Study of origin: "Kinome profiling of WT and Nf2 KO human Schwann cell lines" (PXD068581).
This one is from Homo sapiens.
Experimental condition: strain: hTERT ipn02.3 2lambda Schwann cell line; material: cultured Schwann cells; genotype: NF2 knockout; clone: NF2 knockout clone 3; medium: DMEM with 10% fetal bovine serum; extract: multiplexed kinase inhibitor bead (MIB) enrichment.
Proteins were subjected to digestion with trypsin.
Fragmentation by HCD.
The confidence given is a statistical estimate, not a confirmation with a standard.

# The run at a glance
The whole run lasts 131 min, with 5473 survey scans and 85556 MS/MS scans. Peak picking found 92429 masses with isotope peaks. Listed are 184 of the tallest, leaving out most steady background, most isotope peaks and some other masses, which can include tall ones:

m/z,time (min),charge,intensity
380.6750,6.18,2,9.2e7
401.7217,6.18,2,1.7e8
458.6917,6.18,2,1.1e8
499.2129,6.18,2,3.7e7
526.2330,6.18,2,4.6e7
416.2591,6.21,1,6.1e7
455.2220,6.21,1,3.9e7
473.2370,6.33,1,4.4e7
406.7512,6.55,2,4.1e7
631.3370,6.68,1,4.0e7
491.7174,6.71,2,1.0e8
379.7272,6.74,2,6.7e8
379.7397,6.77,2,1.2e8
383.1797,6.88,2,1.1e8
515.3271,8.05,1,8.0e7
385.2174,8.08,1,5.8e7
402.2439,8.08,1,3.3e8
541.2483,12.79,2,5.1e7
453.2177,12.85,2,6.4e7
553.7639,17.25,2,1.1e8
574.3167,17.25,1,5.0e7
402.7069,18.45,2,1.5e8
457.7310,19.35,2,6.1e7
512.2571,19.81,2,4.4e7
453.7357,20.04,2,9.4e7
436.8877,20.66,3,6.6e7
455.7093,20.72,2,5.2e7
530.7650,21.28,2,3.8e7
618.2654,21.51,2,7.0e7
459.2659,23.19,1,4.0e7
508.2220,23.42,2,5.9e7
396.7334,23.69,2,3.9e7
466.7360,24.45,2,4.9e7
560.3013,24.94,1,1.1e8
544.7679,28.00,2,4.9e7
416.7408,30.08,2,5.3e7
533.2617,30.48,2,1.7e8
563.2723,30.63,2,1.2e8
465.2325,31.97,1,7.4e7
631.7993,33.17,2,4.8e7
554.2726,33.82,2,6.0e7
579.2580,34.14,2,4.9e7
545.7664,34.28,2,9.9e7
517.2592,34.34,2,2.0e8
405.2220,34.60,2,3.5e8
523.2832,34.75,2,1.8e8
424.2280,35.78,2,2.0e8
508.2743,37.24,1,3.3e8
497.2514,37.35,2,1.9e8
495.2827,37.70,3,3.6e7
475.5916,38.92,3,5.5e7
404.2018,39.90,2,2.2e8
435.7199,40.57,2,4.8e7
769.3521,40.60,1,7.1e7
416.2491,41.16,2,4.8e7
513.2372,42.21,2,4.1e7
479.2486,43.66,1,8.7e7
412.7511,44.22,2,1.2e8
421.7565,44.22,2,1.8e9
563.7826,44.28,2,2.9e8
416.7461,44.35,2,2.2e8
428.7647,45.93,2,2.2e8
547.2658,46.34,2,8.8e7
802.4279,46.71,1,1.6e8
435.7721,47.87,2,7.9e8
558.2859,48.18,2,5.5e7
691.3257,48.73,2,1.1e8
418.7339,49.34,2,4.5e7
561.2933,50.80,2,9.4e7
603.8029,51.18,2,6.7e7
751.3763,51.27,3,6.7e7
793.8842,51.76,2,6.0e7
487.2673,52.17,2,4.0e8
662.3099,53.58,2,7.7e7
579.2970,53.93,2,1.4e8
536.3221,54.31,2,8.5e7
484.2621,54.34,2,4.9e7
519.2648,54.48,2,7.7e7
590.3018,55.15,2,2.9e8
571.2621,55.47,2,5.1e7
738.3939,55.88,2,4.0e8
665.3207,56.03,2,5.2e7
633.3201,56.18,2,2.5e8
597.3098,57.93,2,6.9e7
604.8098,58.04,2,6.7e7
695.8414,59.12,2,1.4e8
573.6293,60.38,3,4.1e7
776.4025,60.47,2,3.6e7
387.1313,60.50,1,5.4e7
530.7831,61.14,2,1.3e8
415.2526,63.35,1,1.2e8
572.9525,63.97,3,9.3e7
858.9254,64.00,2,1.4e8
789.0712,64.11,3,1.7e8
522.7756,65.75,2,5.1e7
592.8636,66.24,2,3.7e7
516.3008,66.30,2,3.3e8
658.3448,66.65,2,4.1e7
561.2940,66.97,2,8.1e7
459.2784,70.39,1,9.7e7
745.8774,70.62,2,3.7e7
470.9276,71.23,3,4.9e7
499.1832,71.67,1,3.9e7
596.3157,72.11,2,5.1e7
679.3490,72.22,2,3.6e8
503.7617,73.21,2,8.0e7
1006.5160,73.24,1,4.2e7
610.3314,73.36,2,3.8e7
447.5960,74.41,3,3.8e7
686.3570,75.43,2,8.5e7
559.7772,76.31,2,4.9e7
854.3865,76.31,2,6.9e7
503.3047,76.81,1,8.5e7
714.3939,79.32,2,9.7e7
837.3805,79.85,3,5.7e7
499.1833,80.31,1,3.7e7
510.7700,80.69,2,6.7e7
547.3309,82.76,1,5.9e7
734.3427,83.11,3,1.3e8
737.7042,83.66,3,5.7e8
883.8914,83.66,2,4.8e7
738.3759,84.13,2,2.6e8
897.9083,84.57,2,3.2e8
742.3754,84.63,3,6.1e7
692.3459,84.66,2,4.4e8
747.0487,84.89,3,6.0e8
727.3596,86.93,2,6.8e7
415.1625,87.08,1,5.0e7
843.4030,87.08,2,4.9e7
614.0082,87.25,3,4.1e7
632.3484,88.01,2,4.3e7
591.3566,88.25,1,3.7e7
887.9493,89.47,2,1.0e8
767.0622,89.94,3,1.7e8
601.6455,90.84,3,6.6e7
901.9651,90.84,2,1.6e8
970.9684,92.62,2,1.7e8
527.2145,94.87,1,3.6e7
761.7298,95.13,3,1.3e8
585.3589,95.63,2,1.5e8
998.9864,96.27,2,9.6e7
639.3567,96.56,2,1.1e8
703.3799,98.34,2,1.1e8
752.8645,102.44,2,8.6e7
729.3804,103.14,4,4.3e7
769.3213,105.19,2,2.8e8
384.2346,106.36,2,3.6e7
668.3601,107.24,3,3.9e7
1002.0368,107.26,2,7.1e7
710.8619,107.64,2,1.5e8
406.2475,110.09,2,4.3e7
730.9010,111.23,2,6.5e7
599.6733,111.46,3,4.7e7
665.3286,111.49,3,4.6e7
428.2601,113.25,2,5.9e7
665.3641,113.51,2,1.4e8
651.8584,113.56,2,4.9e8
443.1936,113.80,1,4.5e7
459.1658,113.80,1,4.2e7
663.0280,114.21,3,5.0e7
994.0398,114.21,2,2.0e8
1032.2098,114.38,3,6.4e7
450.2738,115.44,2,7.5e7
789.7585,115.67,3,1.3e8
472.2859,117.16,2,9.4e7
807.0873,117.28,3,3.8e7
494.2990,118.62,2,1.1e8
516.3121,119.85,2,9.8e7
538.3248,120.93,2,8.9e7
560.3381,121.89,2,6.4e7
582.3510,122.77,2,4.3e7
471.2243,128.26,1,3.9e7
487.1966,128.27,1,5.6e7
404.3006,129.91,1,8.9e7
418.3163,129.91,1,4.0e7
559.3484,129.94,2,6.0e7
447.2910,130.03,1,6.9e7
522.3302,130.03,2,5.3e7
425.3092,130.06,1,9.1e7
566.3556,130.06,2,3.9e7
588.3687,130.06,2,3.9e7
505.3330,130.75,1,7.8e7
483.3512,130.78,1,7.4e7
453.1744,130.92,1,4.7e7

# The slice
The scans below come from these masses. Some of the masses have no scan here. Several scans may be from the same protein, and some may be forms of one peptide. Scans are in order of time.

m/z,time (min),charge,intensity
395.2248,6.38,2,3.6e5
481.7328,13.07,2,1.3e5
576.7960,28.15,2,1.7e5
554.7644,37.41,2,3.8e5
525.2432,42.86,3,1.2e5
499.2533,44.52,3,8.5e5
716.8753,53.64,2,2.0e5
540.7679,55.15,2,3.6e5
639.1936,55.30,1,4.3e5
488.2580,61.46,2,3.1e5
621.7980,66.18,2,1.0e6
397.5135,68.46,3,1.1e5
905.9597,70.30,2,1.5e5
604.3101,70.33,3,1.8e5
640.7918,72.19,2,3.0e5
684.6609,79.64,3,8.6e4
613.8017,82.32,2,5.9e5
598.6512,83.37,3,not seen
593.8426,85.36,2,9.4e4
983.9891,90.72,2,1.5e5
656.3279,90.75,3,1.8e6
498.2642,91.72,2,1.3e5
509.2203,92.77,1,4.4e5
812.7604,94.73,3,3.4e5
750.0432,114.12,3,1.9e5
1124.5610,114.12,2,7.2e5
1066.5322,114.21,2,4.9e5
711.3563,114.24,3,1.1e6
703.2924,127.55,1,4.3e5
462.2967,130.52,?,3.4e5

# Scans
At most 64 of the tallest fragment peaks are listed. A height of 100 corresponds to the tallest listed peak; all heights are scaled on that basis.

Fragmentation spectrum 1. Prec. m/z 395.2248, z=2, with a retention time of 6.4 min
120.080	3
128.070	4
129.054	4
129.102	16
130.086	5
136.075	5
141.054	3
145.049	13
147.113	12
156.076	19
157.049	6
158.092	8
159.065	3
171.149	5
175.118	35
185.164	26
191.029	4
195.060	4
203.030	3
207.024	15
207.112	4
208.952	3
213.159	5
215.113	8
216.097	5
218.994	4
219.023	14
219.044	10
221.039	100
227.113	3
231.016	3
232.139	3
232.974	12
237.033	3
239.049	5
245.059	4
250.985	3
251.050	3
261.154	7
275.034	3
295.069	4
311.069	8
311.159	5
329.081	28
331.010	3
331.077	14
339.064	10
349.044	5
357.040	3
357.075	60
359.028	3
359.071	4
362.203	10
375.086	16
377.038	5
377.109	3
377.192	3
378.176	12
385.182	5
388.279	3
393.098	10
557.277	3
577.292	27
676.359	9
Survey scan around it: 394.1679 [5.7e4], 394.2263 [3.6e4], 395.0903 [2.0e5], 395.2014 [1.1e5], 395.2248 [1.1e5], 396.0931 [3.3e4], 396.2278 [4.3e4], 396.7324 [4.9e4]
Sequence: IVSQTNK
Reliability: 0.95
Alternatives: none
From: Uncharacterized protein FLJ45252 (Q6ZSR9)
Marked peaks: y1-H2O (129.102), y1-NH3 (130.086), y1 (147.113), a2 (185.164), b2 (213.159), y2 (261.154), y3 (362.203), y5 (577.292), y6 (676.359)

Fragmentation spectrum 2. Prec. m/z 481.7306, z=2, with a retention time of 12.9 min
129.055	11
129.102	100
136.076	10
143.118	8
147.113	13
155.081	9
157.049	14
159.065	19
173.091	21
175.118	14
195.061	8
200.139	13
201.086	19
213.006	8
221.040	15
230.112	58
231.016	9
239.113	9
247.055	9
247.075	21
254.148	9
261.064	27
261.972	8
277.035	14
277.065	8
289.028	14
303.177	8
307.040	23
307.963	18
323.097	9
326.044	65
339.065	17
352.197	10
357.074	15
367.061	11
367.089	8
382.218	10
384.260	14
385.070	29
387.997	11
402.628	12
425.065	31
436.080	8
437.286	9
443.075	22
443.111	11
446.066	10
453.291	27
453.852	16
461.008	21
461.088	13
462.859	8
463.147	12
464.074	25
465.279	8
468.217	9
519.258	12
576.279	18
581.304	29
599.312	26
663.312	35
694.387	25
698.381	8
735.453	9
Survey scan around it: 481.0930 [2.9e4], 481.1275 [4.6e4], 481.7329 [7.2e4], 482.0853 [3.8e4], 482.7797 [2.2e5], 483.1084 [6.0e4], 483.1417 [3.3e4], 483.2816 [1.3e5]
Sequence: EAVSGPM(+15.99)AGK
Reliability: 0.80
Alternatives: none
From: Uncharacterized protein FLJ45252 (Q6ZSR9), if the peptide is right
Marked peaks: y1-H2O (129.102), y1 (147.113), a2 (173.091), b2 (201.086), y5 (519.258), y6 (576.279), y7-CH4SO (599.312), y7 (663.312), y8-CH4SO (698.381)

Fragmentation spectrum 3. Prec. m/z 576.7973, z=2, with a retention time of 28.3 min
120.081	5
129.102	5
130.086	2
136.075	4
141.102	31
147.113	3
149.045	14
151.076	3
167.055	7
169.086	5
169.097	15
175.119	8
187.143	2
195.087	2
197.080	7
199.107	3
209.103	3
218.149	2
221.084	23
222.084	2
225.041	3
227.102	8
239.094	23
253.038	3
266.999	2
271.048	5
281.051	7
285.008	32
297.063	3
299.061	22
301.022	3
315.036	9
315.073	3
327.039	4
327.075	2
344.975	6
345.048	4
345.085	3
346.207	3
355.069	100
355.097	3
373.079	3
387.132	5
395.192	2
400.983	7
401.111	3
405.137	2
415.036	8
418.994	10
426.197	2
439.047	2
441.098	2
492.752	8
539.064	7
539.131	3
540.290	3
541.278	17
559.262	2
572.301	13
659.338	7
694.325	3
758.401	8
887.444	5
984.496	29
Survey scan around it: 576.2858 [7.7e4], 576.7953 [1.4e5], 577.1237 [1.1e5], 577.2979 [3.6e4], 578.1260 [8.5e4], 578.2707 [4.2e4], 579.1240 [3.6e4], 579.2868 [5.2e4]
Sequence: APPEVSPEQAK
Reliability: 0.99
Alternatives: none
From: Uncharacterized protein FLJ45252 (Q6ZSR9)
Marked peaks: y1-H2O (129.102), y1-NH3 (130.086), a2 (141.102), y1 (147.113), b2 (169.097), y2 (218.149), y3 (346.207), b4 (395.192), internal PEQA (426.197), y9++ (492.752), y10++ (541.278), y5 (572.301), y6 (659.338), y7 (758.401), y8 (887.444), y9 (984.496)

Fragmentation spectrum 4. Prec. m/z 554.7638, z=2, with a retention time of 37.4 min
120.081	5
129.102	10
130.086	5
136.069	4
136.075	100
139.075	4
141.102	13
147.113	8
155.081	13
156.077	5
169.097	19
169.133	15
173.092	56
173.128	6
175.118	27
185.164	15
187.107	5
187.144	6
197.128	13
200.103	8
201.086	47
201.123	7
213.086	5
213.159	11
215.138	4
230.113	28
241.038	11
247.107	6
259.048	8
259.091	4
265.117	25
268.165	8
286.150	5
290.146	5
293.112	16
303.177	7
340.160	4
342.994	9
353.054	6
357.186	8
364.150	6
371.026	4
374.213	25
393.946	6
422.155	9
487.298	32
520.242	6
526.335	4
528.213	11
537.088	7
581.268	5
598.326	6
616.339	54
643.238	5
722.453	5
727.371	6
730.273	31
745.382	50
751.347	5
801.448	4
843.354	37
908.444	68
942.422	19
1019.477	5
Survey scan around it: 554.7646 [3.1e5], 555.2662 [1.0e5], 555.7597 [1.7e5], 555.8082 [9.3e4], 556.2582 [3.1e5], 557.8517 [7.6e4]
Sequence: no confident match

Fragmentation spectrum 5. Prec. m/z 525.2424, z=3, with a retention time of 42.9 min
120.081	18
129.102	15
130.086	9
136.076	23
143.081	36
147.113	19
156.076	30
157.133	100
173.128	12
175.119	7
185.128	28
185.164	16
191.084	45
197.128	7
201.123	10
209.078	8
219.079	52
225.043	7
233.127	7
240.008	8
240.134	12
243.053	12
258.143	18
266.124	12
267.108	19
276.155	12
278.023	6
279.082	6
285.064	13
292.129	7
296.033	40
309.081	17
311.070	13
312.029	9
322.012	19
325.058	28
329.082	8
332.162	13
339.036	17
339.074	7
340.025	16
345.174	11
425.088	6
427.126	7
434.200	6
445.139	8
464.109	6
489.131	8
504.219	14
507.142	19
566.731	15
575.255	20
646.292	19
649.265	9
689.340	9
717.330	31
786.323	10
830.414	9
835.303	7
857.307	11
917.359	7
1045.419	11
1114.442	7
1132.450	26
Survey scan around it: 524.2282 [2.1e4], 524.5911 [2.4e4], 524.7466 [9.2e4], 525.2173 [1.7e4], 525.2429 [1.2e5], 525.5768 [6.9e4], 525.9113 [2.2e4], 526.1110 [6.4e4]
Sequence: AIGSISGAMHEEDEK
Reliability: 0.99
Alternatives: none
From: Exportin-1 (XPO1, O14980)
Marked peaks: y1-H2O (129.102), y1-NH3 (130.086), y1 (147.113), a2 (157.133), b2 (185.128), y2-H2O (258.143), y2 (276.155), internal GSIS (345.174), y10++ (566.731), y5 (649.265), y6 (786.323), y7 (917.359), y9 (1045.419), y10-H2O (1114.442), y10 (1132.450)

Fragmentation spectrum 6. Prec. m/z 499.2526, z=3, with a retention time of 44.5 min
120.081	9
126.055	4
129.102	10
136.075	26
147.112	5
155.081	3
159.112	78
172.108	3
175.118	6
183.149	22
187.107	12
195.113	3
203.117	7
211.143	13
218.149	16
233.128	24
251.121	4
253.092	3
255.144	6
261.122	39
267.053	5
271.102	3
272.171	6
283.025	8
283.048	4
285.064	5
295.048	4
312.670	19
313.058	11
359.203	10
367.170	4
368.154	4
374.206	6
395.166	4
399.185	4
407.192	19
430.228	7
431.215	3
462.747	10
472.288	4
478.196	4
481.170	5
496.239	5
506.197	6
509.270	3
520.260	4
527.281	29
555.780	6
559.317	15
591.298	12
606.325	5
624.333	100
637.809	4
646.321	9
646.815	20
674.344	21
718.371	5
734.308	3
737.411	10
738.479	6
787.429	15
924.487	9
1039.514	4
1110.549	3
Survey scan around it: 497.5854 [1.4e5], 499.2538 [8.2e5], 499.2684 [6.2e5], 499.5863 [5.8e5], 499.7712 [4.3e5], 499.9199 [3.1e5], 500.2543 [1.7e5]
Sequence: SVQAADHLDSISPR
Reliability: 0.99
Alternatives: none
From: Uncharacterized protein FLJ45252 (Q6ZSR9)
Marked peaks: a2 (159.112), y1 (175.118), b2 (187.107), y2-NH3 (255.144), y2 (272.171), y3 (359.203), internal AADH (395.166), y8++ (462.747), y4 (472.288), y9++ (520.260), y10++ (555.780), y5 (559.317), y11++ (591.298), y12-H2O++ (646.321), y12-NH3++ (646.815), y6 (674.344), y7 (787.429), y8 (924.487), y9 (1039.514), y10 (1110.549)

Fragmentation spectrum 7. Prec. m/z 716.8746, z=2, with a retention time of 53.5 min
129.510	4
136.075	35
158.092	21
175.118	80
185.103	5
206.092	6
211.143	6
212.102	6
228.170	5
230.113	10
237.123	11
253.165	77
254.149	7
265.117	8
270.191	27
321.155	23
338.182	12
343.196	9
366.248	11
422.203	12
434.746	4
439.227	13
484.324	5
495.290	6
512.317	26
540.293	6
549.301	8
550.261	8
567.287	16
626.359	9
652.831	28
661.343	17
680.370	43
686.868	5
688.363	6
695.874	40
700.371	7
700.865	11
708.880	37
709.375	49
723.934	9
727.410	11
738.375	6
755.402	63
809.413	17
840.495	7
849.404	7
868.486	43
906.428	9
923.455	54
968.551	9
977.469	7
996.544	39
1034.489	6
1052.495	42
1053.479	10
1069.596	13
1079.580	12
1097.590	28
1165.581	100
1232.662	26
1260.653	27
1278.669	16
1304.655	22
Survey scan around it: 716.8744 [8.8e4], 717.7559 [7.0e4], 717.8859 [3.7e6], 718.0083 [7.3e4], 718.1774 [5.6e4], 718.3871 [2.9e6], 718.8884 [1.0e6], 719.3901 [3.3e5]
Sequence: ISAAIQANGEMVTK
Reliability: 0.50
Alternatives: none
From: Exportin-1 (XPO1, O14980), if the peptide is right
Marked peaks: b3-H2O (254.149), b4 (343.196), b9-NH3 (809.413), y8 (849.404), y9 (977.469)

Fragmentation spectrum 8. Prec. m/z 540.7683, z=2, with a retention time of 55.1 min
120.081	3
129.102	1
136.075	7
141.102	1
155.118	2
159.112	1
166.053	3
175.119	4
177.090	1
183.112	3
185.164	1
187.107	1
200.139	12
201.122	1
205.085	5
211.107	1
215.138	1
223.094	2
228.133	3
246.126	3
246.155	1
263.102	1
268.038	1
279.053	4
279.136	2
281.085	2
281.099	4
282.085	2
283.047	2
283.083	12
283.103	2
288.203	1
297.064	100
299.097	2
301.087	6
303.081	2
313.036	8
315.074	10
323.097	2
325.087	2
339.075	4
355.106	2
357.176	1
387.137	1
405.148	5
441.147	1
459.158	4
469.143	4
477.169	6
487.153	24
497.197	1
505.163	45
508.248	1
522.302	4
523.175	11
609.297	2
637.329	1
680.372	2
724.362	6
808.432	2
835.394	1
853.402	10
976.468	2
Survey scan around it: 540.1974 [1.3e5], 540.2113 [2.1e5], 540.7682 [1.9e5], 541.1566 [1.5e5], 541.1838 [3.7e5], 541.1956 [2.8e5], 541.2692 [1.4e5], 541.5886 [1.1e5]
Sequence: NLESDYLAR
Reliability: 0.85
Alternatives: none
From: Uncharacterized protein FLJ45252 (Q6ZSR9)
Marked peaks: imm Y (136.075), y1 (175.119), a2 (200.139), b2-NH3 (211.107), b2 (228.133), y2 (246.155), b3 (357.176), y4 (522.302), y5 (637.329), y6 (724.362), y7 (853.402)

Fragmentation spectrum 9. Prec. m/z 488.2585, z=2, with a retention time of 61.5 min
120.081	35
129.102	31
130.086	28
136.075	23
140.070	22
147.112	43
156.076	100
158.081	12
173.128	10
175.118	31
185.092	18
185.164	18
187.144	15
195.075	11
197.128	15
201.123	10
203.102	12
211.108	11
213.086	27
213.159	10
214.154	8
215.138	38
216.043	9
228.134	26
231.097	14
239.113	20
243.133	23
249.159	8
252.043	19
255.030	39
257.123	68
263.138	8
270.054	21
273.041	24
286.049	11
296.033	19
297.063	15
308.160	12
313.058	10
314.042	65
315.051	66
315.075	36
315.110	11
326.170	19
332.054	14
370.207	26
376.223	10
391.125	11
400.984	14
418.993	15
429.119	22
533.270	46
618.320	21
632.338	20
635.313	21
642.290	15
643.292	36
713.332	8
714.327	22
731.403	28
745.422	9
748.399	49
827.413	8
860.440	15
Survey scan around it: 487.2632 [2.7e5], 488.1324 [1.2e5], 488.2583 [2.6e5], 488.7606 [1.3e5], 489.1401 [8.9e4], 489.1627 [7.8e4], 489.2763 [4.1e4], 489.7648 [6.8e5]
Sequence: ETLVYLTH
Reliability: 0.99
Alternatives: none
From: Exportin-1 (XPO1, O14980)
Marked peaks: imm Y (136.075), y1 (156.076), a2 (203.102), b2-H2O (213.086), b2 (231.097), y2-H2O (239.113), y2 (257.123), b3-H2O (326.170), y3 (370.207), internal LVY (376.223), y4 (533.270), y5 (632.338), y6 (745.422)

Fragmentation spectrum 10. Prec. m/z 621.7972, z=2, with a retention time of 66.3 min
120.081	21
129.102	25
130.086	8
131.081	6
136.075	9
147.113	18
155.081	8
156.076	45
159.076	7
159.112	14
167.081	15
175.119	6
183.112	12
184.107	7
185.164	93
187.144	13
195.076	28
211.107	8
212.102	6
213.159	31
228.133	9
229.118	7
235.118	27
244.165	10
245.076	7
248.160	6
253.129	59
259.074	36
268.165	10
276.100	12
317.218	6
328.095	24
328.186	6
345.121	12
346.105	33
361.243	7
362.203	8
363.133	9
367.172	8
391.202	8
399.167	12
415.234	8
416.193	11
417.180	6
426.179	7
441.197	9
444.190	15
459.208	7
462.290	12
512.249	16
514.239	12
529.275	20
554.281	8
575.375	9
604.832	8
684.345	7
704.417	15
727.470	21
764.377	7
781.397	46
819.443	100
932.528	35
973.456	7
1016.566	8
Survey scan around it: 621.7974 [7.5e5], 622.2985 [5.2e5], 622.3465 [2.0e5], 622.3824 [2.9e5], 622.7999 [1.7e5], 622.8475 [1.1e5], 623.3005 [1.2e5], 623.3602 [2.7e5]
Sequence: QM(+15.99)SVPGIFNPH
Reliability: 0.99
Alternatives: none
From: Exportin-1 (XPO1, O14980)
Marked peaks: imm F (120.081), y1 (156.076), b2-CH4SO (212.102), y2-H2O (235.118), y2 (253.129), b2-NH3 (259.074), internal PGI (268.165), b2 (276.100), b3-H2O (345.121), b3-NH3 (346.105), b3 (363.133), y3 (367.172), y7++ (391.202), internal PGIF (415.234), b4-H2O (444.190), y4 (514.239), internal PGIFN (529.275), y6 (684.345), y7-NH3 (764.377), y7 (781.397)

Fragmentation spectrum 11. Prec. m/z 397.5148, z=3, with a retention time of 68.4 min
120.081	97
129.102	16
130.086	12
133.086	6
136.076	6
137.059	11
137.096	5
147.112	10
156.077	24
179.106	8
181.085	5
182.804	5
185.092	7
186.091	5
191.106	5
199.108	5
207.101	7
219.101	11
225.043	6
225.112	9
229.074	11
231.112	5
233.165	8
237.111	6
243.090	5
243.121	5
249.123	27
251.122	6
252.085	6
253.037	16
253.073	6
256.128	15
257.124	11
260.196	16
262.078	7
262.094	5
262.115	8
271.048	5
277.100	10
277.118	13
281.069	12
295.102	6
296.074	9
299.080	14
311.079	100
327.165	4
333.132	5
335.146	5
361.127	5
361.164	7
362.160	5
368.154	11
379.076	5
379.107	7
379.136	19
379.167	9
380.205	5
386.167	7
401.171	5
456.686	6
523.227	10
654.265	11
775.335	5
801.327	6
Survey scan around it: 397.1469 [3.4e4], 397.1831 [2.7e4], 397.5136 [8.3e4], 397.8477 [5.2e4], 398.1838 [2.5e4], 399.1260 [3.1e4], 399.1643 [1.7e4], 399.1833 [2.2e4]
Sequence: LFEFMHETH
Reliability: 0.99
Alternatives: none
From: Exportin-1 (XPO1, O14980)
Marked peaks: imm F (120.081), y1 (156.077), a2 (233.165), y2 (257.124), y4++ (262.115), y3-H2O (368.154), y3 (386.167), y6++ (401.171), y7-H2O++ (456.686), y4 (523.227), y5 (654.265), y6 (801.327)

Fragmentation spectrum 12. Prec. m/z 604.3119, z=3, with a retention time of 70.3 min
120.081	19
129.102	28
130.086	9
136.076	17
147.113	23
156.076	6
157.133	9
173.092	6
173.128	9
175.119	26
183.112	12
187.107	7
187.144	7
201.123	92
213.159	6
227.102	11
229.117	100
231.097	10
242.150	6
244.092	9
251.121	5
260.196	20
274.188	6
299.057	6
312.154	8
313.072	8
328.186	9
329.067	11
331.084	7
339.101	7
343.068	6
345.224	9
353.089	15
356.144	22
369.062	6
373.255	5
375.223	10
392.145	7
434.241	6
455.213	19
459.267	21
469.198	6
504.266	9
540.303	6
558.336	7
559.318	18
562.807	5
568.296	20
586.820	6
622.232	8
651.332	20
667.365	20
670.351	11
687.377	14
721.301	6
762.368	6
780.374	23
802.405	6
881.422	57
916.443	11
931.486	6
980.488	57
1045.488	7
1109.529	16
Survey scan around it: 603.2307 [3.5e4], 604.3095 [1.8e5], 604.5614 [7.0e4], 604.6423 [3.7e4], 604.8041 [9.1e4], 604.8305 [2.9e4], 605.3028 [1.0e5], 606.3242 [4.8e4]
Sequence: PEEVLVVENDQGEVVR
Reliability: 0.99
Alternatives: none
From: Exportin-1 (XPO1, O14980)
Marked peaks: y1 (175.119), b2 (227.102), y2 (274.188), internal VVE (328.186), b3 (356.144), y3 (373.255), b4 (455.213), a5 (540.303), y5 (559.318), b5 (568.296), b6 (667.365), y6-NH3 (670.351), y6 (687.377), y7 (802.405), y8 (916.443), y9 (1045.488)

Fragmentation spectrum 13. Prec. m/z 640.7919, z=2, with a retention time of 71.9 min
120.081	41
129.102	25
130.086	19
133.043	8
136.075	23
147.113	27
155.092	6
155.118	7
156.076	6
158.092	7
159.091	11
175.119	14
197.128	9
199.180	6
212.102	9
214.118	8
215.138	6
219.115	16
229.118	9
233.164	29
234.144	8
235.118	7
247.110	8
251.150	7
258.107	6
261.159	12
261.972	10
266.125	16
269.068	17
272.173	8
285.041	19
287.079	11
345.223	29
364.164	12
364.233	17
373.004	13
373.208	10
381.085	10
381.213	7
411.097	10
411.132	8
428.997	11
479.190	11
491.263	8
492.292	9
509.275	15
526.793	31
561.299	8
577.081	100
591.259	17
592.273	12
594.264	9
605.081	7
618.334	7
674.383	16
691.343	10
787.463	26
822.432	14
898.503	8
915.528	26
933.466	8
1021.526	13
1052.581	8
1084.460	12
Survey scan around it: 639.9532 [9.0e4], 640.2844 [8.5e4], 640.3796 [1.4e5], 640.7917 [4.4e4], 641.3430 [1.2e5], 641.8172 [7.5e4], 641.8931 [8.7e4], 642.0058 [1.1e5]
Sequence: VPNDDMDIFSK
Reliability: 0.99
Alternatives: none
From: Uncharacterized protein FLJ45252 (Q6ZSR9)
Marked peaks: imm F (120.081), y1-H2O (129.102), y1-NH3 (130.086), y1 (147.113), b2 (197.128), y2 (234.144), y3 (381.213), y10++ (591.259), y9 (1084.460)
Likely interfering peptide: LIHQLLTDIGR/2 at m/z 639.88, with y1 (175.119), y3 (345.223), b3 (364.233), b4 (492.292), y5 (561.299), y6 (674.383), y7 (787.463), y8 (915.528), y9 (1052.581)

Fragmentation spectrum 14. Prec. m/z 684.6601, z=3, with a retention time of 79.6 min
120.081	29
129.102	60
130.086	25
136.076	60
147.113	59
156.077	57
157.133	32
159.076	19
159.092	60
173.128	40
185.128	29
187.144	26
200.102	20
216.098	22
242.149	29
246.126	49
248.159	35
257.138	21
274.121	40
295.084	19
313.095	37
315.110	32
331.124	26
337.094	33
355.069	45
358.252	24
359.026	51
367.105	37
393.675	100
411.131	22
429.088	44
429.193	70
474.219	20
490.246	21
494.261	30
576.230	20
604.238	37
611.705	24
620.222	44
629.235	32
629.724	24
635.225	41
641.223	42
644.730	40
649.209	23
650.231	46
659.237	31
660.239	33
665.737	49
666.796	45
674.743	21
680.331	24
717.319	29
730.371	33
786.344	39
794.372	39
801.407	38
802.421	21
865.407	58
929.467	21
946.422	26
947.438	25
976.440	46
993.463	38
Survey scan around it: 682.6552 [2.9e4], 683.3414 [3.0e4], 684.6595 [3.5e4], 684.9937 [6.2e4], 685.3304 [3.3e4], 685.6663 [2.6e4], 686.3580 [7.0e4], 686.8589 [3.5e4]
Sequence: C(+57.02)LSENISAAIQANGEM(+15.99)VTK
Reliability: 0.99
Alternatives: none
From: Exportin-1 (XPO1, O14980)
Marked peaks: y1-H2O (129.102), y1-NH3 (130.086), y1 (147.113), a2 (246.126), y2 (248.159), b2 (274.121), internal SEN (331.124), y4 (494.261), b5 (604.238), y6 (680.331), b6 (717.319), y7-CH4SO (730.371), b7-H2O (786.344), y7 (794.372), y8-CH4SO (801.407), y8 (865.407), y9-CH4SO (929.467), b9 (946.422), y9-NH3 (976.440), y9 (993.463)

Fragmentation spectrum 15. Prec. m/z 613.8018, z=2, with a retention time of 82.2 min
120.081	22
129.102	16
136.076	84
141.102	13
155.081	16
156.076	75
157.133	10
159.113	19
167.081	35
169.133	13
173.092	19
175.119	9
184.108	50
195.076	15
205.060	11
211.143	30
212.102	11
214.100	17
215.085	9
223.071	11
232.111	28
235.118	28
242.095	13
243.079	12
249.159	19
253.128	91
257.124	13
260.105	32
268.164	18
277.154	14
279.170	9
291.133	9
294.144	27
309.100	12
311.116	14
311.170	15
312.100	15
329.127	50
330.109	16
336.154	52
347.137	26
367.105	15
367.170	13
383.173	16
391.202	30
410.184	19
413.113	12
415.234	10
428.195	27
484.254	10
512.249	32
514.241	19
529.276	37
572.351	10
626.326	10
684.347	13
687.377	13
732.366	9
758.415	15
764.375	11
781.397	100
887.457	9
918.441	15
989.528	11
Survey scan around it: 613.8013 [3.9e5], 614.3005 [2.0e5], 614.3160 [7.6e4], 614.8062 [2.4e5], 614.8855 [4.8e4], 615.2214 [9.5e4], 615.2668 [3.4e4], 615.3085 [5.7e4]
Relative to scan 10, this peptide measures about 15.99 Da lighter. Recurring here: that scan's y1, y2, y3, y4, y6, y7 and y7++. Moved by the same mass: scan 10's b2 to 260.105, b3 to 347.137.
Sequence: QMSVPGIFNPH
Reliability: 0.99
Alternatives: none
From: Exportin-1 (XPO1, O14980)
Marked peaks: imm F (120.081), internal PG (155.081), y1 (156.076), internal NP-CO (184.108), internal NP (212.102), a2 (232.111), y2-H2O (235.118), b2-H2O (242.095), b2-NH3 (243.079), y2 (253.128), b2 (260.105), internal PGI (268.164), b3-H2O (329.127), b3-NH3 (330.109), b3 (347.137), y3 (367.170), y7++ (391.202), internal PGIF (415.234), b4-H2O (428.195), y9++ (484.254), y4 (514.241), internal PGIFN (529.276), internal PGIFNP (626.326), y6 (684.347), y7-NH3 (764.375), y7 (781.397)

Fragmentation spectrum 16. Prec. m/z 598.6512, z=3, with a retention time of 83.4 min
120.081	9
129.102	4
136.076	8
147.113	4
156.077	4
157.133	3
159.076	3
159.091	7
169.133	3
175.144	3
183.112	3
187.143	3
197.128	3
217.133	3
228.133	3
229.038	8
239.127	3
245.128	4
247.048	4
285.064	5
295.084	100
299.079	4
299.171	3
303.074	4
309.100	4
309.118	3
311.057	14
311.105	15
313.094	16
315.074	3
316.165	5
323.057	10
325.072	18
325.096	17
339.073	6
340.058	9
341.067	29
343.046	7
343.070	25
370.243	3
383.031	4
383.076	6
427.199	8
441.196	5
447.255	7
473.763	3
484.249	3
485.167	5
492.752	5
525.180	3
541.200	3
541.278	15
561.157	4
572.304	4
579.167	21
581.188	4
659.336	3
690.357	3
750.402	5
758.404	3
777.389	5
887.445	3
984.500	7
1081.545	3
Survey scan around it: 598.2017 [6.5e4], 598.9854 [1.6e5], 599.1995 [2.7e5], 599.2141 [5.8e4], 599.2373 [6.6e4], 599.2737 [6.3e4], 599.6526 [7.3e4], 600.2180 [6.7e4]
Against scan 3, the neutral mass is about 641.35 Da heavier. The peaks in common include scan 3's y1, y5, y6, y7, y8, y9, y9++ and y10++.
Sequence: LGGAVPFAPPEVSPEQAK
Reliability: 0.90
Alternatives: none
From: Uncharacterized protein FLJ45252 (Q6ZSR9)
Marked peaks: imm F (120.081), y1-H2O (129.102), y1 (147.113), b3 (228.133), b4 (299.171), y9++ (492.752), y10++ (541.278), y5 (572.304), y6 (659.336), y7 (758.404), y8 (887.445), y9 (984.500), y10 (1081.545)

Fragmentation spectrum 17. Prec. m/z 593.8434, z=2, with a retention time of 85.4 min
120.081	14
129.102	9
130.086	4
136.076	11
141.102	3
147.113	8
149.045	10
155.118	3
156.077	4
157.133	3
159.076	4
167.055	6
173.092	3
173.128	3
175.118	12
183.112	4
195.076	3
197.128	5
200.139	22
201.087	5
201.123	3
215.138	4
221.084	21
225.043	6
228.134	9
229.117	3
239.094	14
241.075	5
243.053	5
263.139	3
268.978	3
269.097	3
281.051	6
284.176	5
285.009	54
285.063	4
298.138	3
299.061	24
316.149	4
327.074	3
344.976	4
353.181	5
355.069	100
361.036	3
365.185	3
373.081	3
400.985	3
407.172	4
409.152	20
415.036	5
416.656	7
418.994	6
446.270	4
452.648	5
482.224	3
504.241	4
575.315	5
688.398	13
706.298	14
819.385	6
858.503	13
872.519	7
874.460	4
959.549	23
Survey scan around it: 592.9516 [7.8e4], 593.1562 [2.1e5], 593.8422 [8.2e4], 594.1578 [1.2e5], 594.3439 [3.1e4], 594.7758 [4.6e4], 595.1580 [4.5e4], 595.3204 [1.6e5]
Sequence: NLTGILETAVR
Reliability: 0.99
Alternatives: none
From: Gamma-tubulin complex component 3 (TUBGCP3, Q96CW5)
Marked peaks: y1 (175.118), a2 (200.139), b2 (228.134), y4 (446.270), y5 (575.315), y6 (688.398), y8 (858.503), y9 (959.549)

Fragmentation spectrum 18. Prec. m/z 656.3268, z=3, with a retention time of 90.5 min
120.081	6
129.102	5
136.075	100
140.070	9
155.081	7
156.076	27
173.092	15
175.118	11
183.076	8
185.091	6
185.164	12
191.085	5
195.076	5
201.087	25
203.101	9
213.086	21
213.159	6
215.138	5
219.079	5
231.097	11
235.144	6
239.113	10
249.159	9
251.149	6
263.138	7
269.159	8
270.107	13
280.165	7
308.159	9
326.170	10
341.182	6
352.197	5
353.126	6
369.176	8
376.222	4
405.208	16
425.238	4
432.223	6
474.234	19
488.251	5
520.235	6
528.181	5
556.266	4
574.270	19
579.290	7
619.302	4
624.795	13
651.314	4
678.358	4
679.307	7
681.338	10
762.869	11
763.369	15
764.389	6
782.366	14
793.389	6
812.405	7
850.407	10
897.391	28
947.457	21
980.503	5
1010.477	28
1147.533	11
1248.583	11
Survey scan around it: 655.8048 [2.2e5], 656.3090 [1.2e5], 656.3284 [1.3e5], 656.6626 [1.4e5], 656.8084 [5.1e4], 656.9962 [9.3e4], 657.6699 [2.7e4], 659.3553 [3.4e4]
Compared with scan 9, the neutral mass is about 991.46 Da heavier. The peaks in common include scan 9's b2. Shifted by that mass: scan 9's y1 to 1147.533 (y9 here), y2 to 1248.583 (y10 here).
Sequence: ETLVYLTHLDYVDTER
Reliability: 0.99
Alternatives: none
From: Exportin-1 (XPO1, O14980)
Marked peaks: imm Y (136.075), y1 (175.118), internal LV-CO (185.164), a2 (203.101), b2-H2O (213.086), internal LV (213.159), internal TL (215.138), b2 (231.097), internal VY-CO (235.144), internal TH (239.113), internal HL (251.149), internal VY (263.138), b3-H2O (326.170), internal LTH (352.197), internal LVY (376.222), y3 (405.208), b4-H2O (425.238), y4 (520.235), y9++ (574.270), y5 (619.302), y10++ (624.795), y11++ (681.338), y12++ (762.869), y12++ isotope (763.369), y6 (782.366), y13++ (812.405), y7 (897.391), y8 (1010.477), y9 (1147.533), y10 (1248.583)

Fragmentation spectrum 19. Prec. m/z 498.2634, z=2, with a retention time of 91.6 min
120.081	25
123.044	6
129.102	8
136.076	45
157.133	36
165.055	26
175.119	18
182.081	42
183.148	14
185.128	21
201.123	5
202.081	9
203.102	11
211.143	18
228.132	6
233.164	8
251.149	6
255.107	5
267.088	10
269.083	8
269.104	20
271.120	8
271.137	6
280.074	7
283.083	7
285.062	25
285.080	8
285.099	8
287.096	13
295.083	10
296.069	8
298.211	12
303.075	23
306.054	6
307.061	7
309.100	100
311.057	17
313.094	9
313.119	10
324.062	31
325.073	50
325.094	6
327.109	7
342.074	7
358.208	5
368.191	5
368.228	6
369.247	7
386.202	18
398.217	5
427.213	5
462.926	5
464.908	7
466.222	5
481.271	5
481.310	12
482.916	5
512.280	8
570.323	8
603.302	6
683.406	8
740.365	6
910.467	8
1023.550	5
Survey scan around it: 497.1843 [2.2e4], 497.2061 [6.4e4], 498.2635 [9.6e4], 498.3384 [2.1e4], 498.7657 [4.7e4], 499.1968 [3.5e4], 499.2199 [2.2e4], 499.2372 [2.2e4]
Sequence: AIIASNIMY
Reliability: 0.99
Alternatives: none
From: Exportin-1 (XPO1, O14980)
Marked peaks: imm Y (136.076), a2 (157.133), y1 (182.081), b2 (185.128), b3 (298.211), y2 (313.119), b4 (369.247), internal IASN (386.202), b6 (570.323), b7 (683.406)

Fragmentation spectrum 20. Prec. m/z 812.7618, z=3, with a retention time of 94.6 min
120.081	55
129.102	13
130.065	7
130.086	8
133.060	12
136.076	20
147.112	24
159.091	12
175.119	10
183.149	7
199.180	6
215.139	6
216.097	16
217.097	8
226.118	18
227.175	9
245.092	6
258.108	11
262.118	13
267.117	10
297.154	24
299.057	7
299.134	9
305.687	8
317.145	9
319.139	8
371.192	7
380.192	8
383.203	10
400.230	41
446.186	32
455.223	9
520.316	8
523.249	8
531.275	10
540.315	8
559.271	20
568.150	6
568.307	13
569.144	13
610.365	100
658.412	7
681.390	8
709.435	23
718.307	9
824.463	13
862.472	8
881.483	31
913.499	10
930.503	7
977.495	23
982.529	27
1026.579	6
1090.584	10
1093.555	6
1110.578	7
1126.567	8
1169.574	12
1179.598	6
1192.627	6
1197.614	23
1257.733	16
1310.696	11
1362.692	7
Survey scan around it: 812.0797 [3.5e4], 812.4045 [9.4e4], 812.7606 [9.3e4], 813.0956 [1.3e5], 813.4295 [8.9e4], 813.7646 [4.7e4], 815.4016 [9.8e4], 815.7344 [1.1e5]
Sequence: TSQELPAQTGLLSQTGDVPLPAGR
Reliability: 0.99
Alternatives: none
From: Uncharacterized protein FLJ45252 (Q6ZSR9)
Marked peaks: y1 (175.119), internal LL-CO (199.180), internal SQ (216.097), internal PAG (226.118), internal LL (227.175), internal QE (258.108), internal PAQ (297.154), b3-H2O (299.134), y6++ (305.687), b3 (317.145), internal QEL (371.192), y4-NH3 (383.203), y4 (400.230), b4 (446.186), internal PAQTG (455.223), a5 (531.275), b5 (559.271), internal PAQTGL (568.307), y6 (610.365), y7 (709.435), y8 (824.463), y9 (881.483), y19-H2O++ (930.503), y10 (982.529), y11-NH3 (1093.555), y11 (1110.578), b11 (1126.567), y12 (1197.614), y13 (1310.696)

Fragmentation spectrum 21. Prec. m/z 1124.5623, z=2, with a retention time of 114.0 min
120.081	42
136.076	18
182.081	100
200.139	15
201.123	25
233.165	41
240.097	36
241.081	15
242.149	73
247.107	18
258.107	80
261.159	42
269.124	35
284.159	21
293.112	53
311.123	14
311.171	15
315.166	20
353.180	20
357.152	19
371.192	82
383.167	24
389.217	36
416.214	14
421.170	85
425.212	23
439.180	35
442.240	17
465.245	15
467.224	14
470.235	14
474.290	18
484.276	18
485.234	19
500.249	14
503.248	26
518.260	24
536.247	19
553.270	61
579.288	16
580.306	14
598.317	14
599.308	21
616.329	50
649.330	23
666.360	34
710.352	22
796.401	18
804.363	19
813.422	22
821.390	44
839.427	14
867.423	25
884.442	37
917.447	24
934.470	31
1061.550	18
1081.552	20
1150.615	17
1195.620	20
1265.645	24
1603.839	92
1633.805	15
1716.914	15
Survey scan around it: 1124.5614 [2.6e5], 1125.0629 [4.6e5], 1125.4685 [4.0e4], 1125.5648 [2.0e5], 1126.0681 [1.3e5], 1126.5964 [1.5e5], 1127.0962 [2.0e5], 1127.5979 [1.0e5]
Sequence: ISTSLNPGNPVNNQIFLQEY
Reliability: 0.90
Alternatives: none
From: Exportin-1 (XPO1, O14980)
Marked peaks: imm F (120.081), imm Y (136.076), y1 (182.081), b2 (201.123), internal NPG (269.124), b3-H2O (284.159), y2-H2O (293.112), y2 (311.123), internal NPV (311.171), internal SLN (315.166), internal NNQ (357.152), b4-H2O (371.192), internal NPGN (383.167), internal QIF (389.217), internal TSLN (416.214), y3-H2O (421.170), internal NPVN (425.212), y3 (439.180), internal PGNPV (465.245), internal NNQI (470.235), b5-H2O (484.276), internal FLQE (518.260), internal PVNNQ (553.270), internal PGNPVN (579.288), b6-H2O (598.317), b6-NH3 (599.308), b6 (616.329), b9-NH3 (867.423), b9 (884.442)

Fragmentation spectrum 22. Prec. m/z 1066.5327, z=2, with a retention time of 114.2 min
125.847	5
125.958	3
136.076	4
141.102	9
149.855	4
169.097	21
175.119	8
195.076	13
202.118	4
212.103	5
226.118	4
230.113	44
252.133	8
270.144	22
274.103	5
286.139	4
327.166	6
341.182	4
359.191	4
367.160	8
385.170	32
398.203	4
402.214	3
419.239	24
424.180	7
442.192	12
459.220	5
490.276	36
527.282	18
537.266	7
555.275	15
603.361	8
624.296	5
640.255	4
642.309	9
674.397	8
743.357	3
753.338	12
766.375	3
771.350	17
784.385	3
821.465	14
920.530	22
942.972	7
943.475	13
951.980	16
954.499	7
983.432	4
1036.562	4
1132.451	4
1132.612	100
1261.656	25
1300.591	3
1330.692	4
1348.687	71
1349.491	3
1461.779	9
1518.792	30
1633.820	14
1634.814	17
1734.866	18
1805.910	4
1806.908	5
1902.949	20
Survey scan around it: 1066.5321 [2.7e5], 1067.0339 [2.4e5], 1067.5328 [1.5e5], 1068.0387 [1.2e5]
Sequence: TQPATDGLSEPDVFAIAPFR
Reliability: 0.99
Alternatives: none
From: Uncharacterized protein FLJ45252 (Q6ZSR9)
Marked peaks: internal PA-CO (141.102), internal PA (169.097), y1 (175.119), a2 (202.118), b2-H2O (212.103), internal QP (226.118), b2 (230.113), internal PAT-H2O (252.133), internal PAT (270.144), internal TDG (274.103), internal DGL (286.139), b3 (327.166), internal PATD (385.170), b4 (398.203), y3-NH3 (402.214), y3 (419.239), internal PATDG (442.192), internal PDVF (459.220), y4 (490.276), internal PATDGL (555.275), y5 (603.361), y6 (674.397), b8-H2O (766.375), b8 (784.385), y7 (821.465), y8 (920.530), y18-H2O++ (942.972), y18-NH3++ (943.475), y18++ (951.980), b10-NH3 (983.432), y10 (1132.612), y11 (1261.656), y12 (1348.687), y13 (1461.779), y14 (1518.792), y15 (1633.820), y15 isotope (1634.814), y16 (1734.866), y17 (1805.910), y17 isotope (1806.908), y18 (1902.949)

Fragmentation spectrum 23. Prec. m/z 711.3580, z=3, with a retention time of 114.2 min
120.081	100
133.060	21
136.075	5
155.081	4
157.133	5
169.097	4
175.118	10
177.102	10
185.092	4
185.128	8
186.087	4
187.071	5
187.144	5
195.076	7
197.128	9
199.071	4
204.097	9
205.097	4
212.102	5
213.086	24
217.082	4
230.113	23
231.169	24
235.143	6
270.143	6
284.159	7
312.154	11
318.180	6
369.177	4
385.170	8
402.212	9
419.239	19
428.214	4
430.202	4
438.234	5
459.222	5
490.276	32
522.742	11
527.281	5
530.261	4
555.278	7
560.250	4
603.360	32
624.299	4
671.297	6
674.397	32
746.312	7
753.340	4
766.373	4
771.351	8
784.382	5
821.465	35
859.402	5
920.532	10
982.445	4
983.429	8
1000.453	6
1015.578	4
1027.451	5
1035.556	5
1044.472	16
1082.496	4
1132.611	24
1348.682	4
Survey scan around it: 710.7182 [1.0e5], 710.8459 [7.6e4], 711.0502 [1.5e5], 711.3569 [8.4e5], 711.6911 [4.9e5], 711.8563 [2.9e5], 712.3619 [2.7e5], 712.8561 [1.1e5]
Same neutral mass as scan 22, at another charge and at about the same time. Recurring here: scan 22's y3, y4, y5, y6, y7, y8, y10 and y12.
Sequence: TQPATDGLSEPDVFAIAPFR
Reliability: 0.99
Alternatives: none
From: Uncharacterized protein FLJ45252 (Q6ZSR9)
Marked peaks: imm F (120.081), internal AI-CO (157.133), internal PA (169.097), y1 (175.118), internal AI (185.128), internal TD-H2O (199.071), b2-H2O (212.102), b2-NH3 (213.086), internal TD (217.082), b2 (230.113), internal PAT (270.143), internal PDV (312.154), internal VFA (318.180), internal PATD (385.170), y3-NH3 (402.212), y3 (419.239), internal PDVF (459.222), y4 (490.276), internal PDVFA (530.261), internal PATDGL (555.278), y5 (603.360), b7 (671.297), y6 (674.397), b8-H2O (766.373), b8 (784.382), y7 (821.465), y8 (920.532), b10-H2O (982.445), b10-NH3 (983.429), b10 (1000.453), y9 (1035.556), y10 (1132.611), y12 (1348.682)

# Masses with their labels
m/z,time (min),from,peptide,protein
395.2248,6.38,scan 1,IVSQTNK,Uncharacterized protein FLJ45252 (Q6ZSR9)
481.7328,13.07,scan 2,EAVSGPM(+15.99)AGK (uncertain),"Uncharacterized protein FLJ45252 (Q6ZSR9), if the peptide is right"
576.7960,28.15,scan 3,APPEVSPEQAK,Uncharacterized protein FLJ45252 (Q6ZSR9)
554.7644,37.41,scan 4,no label,-
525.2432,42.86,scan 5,AIGSISGAMHEEDEK,XPO1
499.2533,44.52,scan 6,SVQAADHLDSISPR,Uncharacterized protein FLJ45252 (Q6ZSR9)
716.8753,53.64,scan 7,ISAAIQANGEMVTK (uncertain),"XPO1, if the peptide is right"
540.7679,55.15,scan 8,NLESDYLAR,Uncharacterized protein FLJ45252 (Q6ZSR9)
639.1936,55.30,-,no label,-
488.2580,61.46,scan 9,ETLVYLTH,XPO1
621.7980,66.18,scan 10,QM(+15.99)SVPGIFNPH,XPO1
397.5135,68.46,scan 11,LFEFMHETH,XPO1
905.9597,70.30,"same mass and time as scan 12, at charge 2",PEEVLVVENDQGEVVR,XPO1
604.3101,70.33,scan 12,PEEVLVVENDQGEVVR,XPO1
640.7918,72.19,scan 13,VPNDDMDIFSK,Uncharacterized protein FLJ45252 (Q6ZSR9)
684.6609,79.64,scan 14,C(+57.02)LSENISAAIQANGEM(+15.99)VTK,XPO1
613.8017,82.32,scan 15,QMSVPGIFNPH,XPO1
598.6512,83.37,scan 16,LGGAVPFAPPEVSPEQAK,Uncharacterized protein FLJ45252 (Q6ZSR9)
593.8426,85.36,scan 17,NLTGILETAVR,TUBGCP3
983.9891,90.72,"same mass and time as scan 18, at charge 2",ETLVYLTHLDYVDTER,XPO1
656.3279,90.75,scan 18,ETLVYLTHLDYVDTER,XPO1
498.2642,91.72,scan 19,AIIASNIMY,XPO1
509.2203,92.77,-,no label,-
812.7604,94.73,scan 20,TSQELPAQTGLLSQTGDVPLPAGR,Uncharacterized protein FLJ45252 (Q6ZSR9)
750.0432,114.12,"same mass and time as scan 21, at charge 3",ISTSLNPGNPVNNQIFLQEY,XPO1
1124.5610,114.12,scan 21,ISTSLNPGNPVNNQIFLQEY,XPO1
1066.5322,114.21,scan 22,TQPATDGLSEPDVFAIAPFR,Uncharacterized protein FLJ45252 (Q6ZSR9)
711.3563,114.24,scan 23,TQPATDGLSEPDVFAIAPFR,Uncharacterized protein FLJ45252 (Q6ZSR9)
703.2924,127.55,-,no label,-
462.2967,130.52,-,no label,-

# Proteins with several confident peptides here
- Scans 1, 3, 6, 8, 13, 16, 20, 22 and 23: 8 peptides of Uncharacterized protein FLJ45252 (Q6ZSR9). These scans cover residues 23-31, 81-98, 112-131, 135-145, 185-208, 235-248 and 311-317 of its 355 residues. Scan 2 may belong here too.
- Scans 5, 9, 10, 11, 12, 14, 15, 18, 19 and 21: 9 peptides of Exportin-1 (XPO1, O14980). These scans cover residues 427-442, 459-474, 500-514, 538-546, 569-577, 723-741, 958-977 and 1053-1063 of its 1071 residues. Scan 7 may belong here too.